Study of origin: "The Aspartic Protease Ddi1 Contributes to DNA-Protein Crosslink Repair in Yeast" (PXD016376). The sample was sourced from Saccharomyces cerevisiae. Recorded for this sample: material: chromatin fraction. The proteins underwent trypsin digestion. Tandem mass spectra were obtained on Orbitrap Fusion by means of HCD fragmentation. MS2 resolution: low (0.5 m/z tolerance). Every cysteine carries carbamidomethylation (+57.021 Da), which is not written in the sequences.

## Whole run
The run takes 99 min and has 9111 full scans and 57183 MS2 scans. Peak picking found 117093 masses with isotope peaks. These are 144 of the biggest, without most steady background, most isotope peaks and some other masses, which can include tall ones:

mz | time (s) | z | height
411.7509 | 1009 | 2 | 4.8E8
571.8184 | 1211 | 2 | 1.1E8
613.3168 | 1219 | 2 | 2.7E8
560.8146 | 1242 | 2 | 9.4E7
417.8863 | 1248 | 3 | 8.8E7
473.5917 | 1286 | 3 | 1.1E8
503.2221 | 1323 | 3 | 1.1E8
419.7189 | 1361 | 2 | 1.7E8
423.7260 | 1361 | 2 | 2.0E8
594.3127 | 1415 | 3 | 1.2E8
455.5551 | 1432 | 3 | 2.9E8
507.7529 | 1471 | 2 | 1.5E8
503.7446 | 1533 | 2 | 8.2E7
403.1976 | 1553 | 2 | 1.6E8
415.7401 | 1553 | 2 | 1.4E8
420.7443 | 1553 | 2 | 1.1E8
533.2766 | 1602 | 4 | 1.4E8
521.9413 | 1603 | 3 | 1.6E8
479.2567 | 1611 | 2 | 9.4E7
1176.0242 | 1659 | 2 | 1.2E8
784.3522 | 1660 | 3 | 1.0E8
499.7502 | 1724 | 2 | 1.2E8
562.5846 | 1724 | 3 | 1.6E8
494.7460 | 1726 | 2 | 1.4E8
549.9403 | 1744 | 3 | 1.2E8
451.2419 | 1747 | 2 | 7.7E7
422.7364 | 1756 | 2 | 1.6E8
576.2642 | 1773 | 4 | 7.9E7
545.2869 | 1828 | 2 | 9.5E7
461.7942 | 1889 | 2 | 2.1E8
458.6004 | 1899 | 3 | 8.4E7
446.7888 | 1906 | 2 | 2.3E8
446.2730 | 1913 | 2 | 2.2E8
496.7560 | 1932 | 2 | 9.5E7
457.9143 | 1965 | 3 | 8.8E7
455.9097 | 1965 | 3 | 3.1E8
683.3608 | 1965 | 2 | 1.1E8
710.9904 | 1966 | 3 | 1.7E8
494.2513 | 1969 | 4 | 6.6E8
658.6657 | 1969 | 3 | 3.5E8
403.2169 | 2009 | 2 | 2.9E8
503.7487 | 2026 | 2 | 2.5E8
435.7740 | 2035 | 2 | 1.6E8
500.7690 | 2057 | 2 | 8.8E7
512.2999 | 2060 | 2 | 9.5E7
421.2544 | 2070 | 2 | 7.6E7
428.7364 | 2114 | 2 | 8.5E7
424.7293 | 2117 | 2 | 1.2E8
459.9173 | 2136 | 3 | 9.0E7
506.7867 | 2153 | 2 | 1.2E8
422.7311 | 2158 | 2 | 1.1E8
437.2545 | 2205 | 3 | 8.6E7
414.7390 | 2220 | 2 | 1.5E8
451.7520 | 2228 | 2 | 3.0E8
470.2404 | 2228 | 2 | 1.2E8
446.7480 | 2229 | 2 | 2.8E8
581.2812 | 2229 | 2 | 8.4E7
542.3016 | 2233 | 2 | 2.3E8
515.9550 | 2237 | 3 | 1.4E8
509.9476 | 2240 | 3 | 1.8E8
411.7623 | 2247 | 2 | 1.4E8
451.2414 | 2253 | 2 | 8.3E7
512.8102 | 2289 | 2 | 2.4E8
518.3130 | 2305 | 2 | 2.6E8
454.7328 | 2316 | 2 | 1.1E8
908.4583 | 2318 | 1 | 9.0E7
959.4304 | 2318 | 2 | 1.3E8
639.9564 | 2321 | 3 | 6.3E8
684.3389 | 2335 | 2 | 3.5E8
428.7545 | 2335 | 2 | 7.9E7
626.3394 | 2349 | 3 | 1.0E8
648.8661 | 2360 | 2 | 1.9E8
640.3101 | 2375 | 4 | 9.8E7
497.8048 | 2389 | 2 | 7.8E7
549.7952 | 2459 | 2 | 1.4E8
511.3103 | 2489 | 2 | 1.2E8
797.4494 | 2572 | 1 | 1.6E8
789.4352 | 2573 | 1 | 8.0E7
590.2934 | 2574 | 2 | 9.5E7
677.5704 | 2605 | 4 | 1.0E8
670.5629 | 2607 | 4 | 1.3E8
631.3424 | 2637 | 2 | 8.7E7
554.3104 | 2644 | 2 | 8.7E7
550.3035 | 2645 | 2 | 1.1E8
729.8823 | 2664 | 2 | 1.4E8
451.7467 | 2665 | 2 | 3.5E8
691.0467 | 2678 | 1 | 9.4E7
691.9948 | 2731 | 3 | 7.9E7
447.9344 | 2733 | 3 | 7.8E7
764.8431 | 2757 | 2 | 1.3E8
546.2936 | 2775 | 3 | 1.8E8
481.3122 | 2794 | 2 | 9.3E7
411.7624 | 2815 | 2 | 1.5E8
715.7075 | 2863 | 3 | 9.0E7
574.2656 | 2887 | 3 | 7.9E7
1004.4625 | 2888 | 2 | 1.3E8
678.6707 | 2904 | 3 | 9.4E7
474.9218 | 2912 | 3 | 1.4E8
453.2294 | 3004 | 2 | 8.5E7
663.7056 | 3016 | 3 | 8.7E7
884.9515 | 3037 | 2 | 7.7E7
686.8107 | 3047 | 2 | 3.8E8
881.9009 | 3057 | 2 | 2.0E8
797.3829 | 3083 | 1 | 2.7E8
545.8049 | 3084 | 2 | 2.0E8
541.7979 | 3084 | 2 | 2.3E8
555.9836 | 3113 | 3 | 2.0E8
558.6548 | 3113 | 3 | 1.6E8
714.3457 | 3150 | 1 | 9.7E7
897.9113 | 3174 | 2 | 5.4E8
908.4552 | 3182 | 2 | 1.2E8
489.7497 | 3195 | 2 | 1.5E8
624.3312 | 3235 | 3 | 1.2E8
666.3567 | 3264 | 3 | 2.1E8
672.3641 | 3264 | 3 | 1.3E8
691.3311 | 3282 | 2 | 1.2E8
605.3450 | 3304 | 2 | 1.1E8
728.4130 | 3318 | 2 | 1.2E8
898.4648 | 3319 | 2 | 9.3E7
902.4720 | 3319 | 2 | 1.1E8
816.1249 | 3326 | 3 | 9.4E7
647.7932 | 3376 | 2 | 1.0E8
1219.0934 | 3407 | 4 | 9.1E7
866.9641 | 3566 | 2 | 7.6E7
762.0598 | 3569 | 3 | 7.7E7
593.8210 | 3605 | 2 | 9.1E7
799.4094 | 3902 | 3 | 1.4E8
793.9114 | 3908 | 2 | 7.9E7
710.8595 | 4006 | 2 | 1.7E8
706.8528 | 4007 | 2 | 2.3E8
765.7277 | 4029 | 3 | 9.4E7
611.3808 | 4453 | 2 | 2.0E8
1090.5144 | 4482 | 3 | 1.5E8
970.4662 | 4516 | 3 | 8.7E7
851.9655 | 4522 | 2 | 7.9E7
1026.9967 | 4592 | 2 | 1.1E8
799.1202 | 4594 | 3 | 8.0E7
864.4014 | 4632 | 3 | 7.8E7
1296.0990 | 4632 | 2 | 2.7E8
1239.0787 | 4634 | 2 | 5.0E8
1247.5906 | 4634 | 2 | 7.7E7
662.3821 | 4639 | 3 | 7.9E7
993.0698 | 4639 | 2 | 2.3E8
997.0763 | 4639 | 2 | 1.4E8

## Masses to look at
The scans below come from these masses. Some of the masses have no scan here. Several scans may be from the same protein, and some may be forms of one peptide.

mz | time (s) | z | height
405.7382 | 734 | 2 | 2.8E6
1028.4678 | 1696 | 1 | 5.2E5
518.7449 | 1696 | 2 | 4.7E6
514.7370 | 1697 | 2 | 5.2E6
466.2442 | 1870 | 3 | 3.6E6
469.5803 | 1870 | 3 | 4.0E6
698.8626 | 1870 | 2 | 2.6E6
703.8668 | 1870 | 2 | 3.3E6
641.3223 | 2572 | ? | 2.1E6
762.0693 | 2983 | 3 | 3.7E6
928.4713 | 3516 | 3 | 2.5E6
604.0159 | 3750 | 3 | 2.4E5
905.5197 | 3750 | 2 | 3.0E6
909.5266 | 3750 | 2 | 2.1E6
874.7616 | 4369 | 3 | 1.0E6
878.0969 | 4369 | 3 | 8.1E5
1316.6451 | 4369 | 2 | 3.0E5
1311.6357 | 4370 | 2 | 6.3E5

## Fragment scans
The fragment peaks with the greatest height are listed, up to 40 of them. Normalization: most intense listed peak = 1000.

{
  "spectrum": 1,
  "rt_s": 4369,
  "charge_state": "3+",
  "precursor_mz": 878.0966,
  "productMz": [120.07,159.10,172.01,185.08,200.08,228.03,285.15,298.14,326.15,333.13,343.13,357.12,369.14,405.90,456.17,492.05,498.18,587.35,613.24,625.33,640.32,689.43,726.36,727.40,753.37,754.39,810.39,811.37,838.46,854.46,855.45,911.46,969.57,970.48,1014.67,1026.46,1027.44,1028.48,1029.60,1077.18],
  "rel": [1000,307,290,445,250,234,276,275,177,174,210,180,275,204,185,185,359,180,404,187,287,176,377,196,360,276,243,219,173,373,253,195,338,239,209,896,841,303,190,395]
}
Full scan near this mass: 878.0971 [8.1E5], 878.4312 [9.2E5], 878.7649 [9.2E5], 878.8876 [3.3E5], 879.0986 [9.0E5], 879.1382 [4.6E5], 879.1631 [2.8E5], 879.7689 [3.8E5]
Assignments:
  185.08 y1
  298.14 y2
  369.14 y3
  498.18 y4
  613.24 y5
  726.36 y6
  854.46 y7
  969.57 y8
  1026.46 y9
  587.35 y10^2
  838.46 y15^2
  228.03 b2
  343.13 b3
  172.01 b3^2
  640.32 b6
  753.37 b7
  810.39 b8
  405.90 b8^2
  326.15 b3-NH3
  200.08 a2
  120.07 immonium F
  727.40 y6 iso1
  855.45 y7 iso1
  970.48 y8 iso1
Proposed peptide: QVDPSLLGFQGSTEFGDQLDEALR[+10.0083]
Confidence: firm

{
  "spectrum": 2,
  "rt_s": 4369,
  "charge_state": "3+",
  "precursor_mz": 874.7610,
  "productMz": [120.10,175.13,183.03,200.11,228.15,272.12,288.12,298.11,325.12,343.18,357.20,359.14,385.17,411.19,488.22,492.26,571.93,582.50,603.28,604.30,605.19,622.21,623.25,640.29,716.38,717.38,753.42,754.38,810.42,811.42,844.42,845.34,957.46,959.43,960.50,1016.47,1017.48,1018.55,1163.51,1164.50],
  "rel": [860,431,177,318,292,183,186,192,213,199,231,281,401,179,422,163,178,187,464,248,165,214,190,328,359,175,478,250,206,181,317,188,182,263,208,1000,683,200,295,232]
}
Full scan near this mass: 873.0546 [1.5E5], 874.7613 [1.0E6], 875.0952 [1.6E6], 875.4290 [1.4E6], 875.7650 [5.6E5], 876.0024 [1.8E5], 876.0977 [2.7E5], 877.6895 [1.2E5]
Against scan 1, this peptide measures about 10.01 Da lighter. Recurring here: that scan's b2, b3, b6, b7 and b8. Shifted by that mass: scan 1's y1 to 175.13, y2 to 288.12, y3 to 359.14, y4 to 488.22, y5 to 603.28.
Assignments:
  175.13 y1
  288.12 y2
  359.14 y3
  488.22 y4
  603.28 y5
  716.38 y6
  844.42 y7
  959.43 y8
  1016.47 y9
  1163.51 y10
  582.50 y10^2
  228.15 b2
  343.18 b3
  640.29 b6
  753.42 b7
  810.42 b8
  957.46 b9
  571.93 b11^2
  325.12 b3-H2O
  622.21 b6-H2O
  200.11 a2
  120.10 immonium F
  717.38 y6 iso1
  754.38 b7 iso1
  845.34 y7 iso1
  1017.48 y9 iso1
  1164.50 y10 iso1
Proposed peptide: QVDPSLLGFQGSTEFGDQLDEALR
Confidence: firm

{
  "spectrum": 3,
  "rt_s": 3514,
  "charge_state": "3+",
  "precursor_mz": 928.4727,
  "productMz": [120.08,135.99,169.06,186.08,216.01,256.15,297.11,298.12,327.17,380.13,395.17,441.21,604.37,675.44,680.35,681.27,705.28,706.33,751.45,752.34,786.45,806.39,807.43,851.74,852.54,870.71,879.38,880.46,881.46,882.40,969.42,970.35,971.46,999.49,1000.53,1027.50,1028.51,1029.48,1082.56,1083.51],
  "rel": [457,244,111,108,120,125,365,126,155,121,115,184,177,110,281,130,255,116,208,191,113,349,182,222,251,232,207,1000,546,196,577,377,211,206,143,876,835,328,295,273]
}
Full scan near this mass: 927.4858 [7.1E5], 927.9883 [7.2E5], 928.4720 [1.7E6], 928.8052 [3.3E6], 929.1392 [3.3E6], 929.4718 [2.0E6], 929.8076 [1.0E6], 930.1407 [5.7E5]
Assignments:
  256.15 y2
  327.17 y3
  441.21 y4
  604.37 y5
  705.28 y6
  806.39 y7
  969.42 y8
  1082.56 y9
  879.38 y15^2
  395.17 b3
  680.35 b6
  751.45 b7
  880.46 b8
  1027.50 b9
  851.74 b15^2
  999.49 a9
  120.08 immonium F
  135.99 immonium Y
  681.27 b6 iso1
  706.33 y6 iso1
  807.43 y7 iso1
  881.46 b8 iso1
  970.35 y8 iso1
Proposed peptide: R[+10.0083]IDTLAAEFPAQTNYLYTTYNATK[+8.0142]
Confidence: firm

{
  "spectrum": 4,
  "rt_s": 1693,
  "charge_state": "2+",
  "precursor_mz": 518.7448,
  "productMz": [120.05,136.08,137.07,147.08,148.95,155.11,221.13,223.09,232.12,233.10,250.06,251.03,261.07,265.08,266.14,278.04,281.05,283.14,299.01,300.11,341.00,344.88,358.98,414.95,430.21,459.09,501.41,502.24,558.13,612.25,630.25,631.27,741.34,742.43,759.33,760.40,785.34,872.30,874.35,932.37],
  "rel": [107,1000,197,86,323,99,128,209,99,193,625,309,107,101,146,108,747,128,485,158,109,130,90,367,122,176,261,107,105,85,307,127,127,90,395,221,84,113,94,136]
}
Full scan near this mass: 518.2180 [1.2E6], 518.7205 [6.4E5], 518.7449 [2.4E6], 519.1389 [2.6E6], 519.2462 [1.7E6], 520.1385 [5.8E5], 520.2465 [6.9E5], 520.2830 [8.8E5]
Assignments:
  155.11 y1
  283.14 y2
  430.21 y3
  630.25 y5
  759.33 y6
  278.04 b2
  265.08 y2-H2O
  266.14 y2-NH3
  612.25 y5-H2O
  741.34 y6-H2O
  261.07 b2-NH3
  250.06 a2
  120.05 immonium F
  136.08 immonium Y
  631.27 y5 iso1
  760.40 y6 iso1
Proposed peptide: NYEEAFQK[+8.0142]
Confidence: firm

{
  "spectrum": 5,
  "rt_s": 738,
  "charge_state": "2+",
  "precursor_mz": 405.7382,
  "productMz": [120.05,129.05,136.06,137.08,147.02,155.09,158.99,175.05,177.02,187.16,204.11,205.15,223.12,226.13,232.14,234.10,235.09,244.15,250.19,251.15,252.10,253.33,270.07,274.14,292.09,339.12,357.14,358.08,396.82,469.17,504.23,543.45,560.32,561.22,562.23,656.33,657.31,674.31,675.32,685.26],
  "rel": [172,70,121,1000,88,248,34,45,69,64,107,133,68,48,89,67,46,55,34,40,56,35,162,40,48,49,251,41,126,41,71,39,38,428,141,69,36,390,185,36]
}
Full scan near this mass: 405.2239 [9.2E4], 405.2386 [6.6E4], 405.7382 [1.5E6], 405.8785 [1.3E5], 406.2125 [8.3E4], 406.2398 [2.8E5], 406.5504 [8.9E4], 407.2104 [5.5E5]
Assignments:
  155.09 y1
  270.07 y2
  357.14 y3
  504.23 y4
  561.22 y5
  674.31 y6
  250.19 b2
  137.08 y1-H2O
  252.10 y2-H2O
  339.12 y3-H2O
  232.14 b2-H2O
  396.82 precursor-H2O^2
  120.05 immonium F
  358.08 y3 iso1
  562.23 y5 iso1
  675.32 y6 iso1
Proposed peptide: K[+8.0142]LGFSDK[+8.0142]
Confidence: firm

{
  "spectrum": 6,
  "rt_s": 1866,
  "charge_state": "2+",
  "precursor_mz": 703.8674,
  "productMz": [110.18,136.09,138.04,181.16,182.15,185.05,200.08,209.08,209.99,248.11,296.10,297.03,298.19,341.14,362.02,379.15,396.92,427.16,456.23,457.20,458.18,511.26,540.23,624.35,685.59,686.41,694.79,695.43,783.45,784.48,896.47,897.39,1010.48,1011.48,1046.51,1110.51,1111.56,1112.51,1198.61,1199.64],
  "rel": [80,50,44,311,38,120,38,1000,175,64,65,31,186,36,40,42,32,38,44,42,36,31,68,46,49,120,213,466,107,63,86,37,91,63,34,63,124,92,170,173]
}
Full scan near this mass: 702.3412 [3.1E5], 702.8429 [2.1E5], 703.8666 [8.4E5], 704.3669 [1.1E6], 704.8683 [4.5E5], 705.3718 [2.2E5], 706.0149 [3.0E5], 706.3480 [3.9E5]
Assignments:
  185.05 y1
  298.19 y2
  427.16 y3
  540.23 y4
  783.45 y6
  896.47 y7
  1010.48 y8
  1111.56 y9
  1198.61 y10
  209.08 b2
  296.10 b3
  511.26 b5
  624.35 b6
  379.15 b4-H2O
  181.16 a2
  694.79 precursor-H2O^2
  784.48 y6 iso1
  897.39 y7 iso1
  1011.48 y8 iso1
  1112.51 y9 iso1
Proposed peptide: HASTNINELEIR[+10.0083]
Confidence: firm

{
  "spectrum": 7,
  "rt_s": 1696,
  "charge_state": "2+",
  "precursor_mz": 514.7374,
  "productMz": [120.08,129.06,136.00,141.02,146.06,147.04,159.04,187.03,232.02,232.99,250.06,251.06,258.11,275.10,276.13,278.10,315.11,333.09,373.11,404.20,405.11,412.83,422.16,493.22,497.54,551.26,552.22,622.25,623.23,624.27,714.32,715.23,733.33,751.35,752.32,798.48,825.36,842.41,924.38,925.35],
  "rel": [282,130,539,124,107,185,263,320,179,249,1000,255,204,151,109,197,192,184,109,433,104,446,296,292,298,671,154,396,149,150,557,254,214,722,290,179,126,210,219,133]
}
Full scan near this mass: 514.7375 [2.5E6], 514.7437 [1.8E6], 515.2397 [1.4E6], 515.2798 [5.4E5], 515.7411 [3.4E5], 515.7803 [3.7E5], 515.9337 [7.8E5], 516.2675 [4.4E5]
Compared with scan 4, this peptide measures about 8.01 Da lighter. The peaks in common include that scan's b2. Moved by the same mass: that scan's y1 to 147.04, y2 to 275.10, y3 to 422.16, y5 to 622.25, y6 to 751.35.
Assignments:
  147.04 y1
  275.10 y2
  422.16 y3
  493.22 y4
  622.25 y5
  751.35 y6
  278.10 b2
  129.06 y1-H2O
  258.11 y2-NH3
  404.20 y3-H2O
  733.33 y6-H2O
  250.06 a2
  120.08 immonium F
  136.00 immonium Y
  405.11 y3-H2O iso1
  623.23 y5 iso1
  752.32 y6 iso1
Proposed peptide: NYEEAFQK
Confidence: firm

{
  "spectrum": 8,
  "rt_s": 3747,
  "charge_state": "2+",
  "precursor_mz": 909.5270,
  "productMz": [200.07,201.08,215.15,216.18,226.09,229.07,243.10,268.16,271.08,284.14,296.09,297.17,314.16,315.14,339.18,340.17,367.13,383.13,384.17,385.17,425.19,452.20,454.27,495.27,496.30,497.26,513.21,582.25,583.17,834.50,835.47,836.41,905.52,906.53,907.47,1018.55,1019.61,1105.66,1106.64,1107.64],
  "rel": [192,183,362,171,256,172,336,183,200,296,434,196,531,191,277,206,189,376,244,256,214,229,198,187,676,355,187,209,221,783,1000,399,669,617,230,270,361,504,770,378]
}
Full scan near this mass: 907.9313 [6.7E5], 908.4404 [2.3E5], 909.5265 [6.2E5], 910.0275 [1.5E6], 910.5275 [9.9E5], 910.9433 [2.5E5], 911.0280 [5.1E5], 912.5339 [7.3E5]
Assignments:
  284.14 y2
  383.13 y3
  496.30 y4
  834.50 y7
  905.52 y8
  1018.55 y9
  1105.66 y10
  243.10 b2
  314.16 b3
  385.17 b4
  513.21 b5
  226.09 b2-NH3
  296.09 b3-H2O
  367.13 b4-H2O
  495.27 b5-H2O
  582.25 b6-H2O
  583.17 b6-NH3
  215.15 a2
Proposed peptide: ELAAQSLSLAPQILVEK[+8.0142]
Confidence: firm

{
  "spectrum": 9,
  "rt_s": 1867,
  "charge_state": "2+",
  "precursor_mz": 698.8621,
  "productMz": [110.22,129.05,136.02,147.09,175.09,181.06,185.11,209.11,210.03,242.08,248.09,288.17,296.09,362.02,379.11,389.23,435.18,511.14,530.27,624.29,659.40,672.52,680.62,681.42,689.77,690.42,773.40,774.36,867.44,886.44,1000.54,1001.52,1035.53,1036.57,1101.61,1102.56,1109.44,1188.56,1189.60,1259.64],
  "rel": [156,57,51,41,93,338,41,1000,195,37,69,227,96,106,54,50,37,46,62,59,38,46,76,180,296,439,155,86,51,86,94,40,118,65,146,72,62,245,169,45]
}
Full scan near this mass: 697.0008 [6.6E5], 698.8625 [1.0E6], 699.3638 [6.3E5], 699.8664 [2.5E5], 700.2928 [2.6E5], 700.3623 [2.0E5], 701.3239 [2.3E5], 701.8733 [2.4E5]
Against scan 6, this peptide measures about 10.01 Da lighter. The peaks in common include that scan's b2, b3, b5 and b6. Shifted by that mass: that scan's y1 to 175.09, y2 to 288.17, y4 to 530.27, y6 to 773.40, y7 to 886.44.
Assignments:
  175.09 y1
  288.17 y2
  530.27 y4
  659.40 y5
  773.40 y6
  886.44 y7
  1000.54 y8
  1101.61 y9
  1188.56 y10
  1259.64 y11
  209.11 b2
  296.09 b3
  511.14 b5
  624.29 b6
  867.44 b8
  1109.44 b10
  379.11 b4-H2O
  181.06 a2
  689.77 precursor-H2O^2
  774.36 y6 iso1
  1001.52 y8 iso1
  1102.56 y9 iso1
  1189.60 y10 iso1
Proposed peptide: HASTNINELEIR
Confidence: firm

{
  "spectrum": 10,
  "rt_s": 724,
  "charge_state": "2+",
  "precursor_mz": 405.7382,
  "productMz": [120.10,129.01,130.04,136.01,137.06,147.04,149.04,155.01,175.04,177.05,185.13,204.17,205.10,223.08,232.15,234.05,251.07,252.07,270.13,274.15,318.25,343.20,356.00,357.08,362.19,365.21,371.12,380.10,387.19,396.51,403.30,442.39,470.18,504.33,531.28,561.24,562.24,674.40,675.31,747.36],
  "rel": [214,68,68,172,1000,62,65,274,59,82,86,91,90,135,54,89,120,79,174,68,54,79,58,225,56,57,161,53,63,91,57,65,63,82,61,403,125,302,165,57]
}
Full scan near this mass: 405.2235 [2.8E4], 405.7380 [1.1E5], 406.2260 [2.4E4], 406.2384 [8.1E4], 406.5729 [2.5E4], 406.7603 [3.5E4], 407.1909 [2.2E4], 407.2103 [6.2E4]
The same precursor as scan 5 and at about the same time. The peaks in common include scan 5's y1, y2, y3, y4, y5 and y6.
Assignments:
  155.01 y1
  270.13 y2
  357.08 y3
  504.33 y4
  561.24 y5
  674.40 y6
  137.06 y1-H2O
  232.15 b2-H2O
  396.51 precursor-H2O^2
  120.10 immonium F
  562.24 y5 iso1
  675.31 y6 iso1
Proposed peptide: K[+8.0142]LGFSDK[+8.0142]
Confidence: firm

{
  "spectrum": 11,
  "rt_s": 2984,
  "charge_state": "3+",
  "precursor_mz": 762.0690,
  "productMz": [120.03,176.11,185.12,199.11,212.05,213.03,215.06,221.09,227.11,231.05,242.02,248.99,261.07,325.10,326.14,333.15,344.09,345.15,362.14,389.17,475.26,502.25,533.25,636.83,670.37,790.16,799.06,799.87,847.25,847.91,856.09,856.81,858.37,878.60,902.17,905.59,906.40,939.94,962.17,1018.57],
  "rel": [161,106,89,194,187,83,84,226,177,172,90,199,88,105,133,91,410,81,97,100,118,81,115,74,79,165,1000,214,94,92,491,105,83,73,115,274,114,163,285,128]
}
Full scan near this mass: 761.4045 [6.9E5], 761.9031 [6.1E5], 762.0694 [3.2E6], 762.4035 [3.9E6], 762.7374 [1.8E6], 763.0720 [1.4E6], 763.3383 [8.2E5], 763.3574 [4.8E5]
Assignments:
  333.15 y3
  533.25 y5
  858.37 y8
  636.83 y12^2
  799.06 y15^2
  856.09 y16^2
  905.59 y17^2
  962.17 y18^2
  1018.57 y19^2
  248.99 b2
  362.14 b3
  475.26 b4
  231.05 b2-H2O
  344.09 b3-H2O
  221.09 a2
  120.03 immonium F
Proposed peptide: FTILVNPNIATNQTSHSLADK
Confidence: firm

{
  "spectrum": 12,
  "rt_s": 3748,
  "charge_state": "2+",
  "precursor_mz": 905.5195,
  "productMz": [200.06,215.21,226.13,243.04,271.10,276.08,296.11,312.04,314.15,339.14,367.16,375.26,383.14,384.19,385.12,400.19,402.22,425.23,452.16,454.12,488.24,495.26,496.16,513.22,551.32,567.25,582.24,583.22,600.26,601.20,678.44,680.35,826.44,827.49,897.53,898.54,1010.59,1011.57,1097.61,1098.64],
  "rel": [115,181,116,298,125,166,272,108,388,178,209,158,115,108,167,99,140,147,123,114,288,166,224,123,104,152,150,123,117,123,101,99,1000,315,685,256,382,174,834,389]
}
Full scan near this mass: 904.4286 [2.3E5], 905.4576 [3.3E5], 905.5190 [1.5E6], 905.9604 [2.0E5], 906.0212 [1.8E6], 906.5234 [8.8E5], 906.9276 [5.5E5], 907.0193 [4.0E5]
Relative to scan 8, this peptide measures about 8.02 Da lighter. Shared peaks include scan 8's b2, b3, b4 and b5. Shifted by that mass: scan 8's y2 to 276.08, y3 to 375.26, y4 to 488.24, y7 to 826.44, y8 to 897.53.
Assignments:
  276.08 y2
  375.26 y3
  488.24 y4
  601.20 y5
  826.44 y7
  897.53 y8
  1010.59 y9
  1097.61 y10
  243.04 b2
  314.15 b3
  385.12 b4
  513.22 b5
  600.26 b6
  296.11 b3-H2O
  367.16 b4-H2O
  495.26 b5-H2O
  496.16 b5-NH3
  582.24 b6-H2O
  215.21 a2
  827.49 y7 iso1
  898.54 y8 iso1
  1011.57 y9 iso1
  1098.64 y10 iso1
Proposed peptide: ELAAQSLSLAPQILVEK
Confidence: firm

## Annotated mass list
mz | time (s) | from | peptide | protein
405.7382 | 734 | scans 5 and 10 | K[+8.0142]LGFSDK[+8.0142] | CPA2
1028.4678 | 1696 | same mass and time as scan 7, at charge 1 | NYEEAFQK | CPA2
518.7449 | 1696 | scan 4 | NYEEAFQK[+8.0142] | CPA2
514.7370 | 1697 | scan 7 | NYEEAFQK | CPA2
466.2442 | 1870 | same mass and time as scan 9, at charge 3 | HASTNINELEIR | CPA2
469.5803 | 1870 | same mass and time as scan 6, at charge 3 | HASTNINELEIR[+10.0083] | CPA2
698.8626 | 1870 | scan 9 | HASTNINELEIR | CPA2
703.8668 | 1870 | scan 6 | HASTNINELEIR[+10.0083] | CPA2
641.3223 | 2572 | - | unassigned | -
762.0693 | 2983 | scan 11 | FTILVNPNIATNQTSHSLADK | CPA2
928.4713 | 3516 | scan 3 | R[+10.0083]IDTLAAEFPAQTNYLYTTYNATK[+8.0142] | CPA2
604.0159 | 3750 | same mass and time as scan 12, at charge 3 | ELAAQSLSLAPQILVEK | CPA2
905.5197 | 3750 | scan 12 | ELAAQSLSLAPQILVEK | CPA2
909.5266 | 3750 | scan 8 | ELAAQSLSLAPQILVEK[+8.0142] | CPA2
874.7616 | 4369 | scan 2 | QVDPSLLGFQGSTEFGDQLDEALR | CPA2
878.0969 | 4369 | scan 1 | QVDPSLLGFQGSTEFGDQLDEALR[+10.0083] | CPA2
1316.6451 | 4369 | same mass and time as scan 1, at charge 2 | QVDPSLLGFQGSTEFGDQLDEALR[+10.0083] | CPA2
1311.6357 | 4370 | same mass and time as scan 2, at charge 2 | QVDPSLLGFQGSTEFGDQLDEALR | CPA2

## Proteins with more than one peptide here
- Scans 1, 2, 3, 4, 5, 6, 7, 8, 9, 10, 11 and 12: 7 peptides of Carbamoyl phosphate synthase arginine-specific large chain (CPA2, P03965). These scans cover residues 64-84, 211-227, 407-414, 418-441, 508-514, 523-534 and 548-571 of its 1118 residues.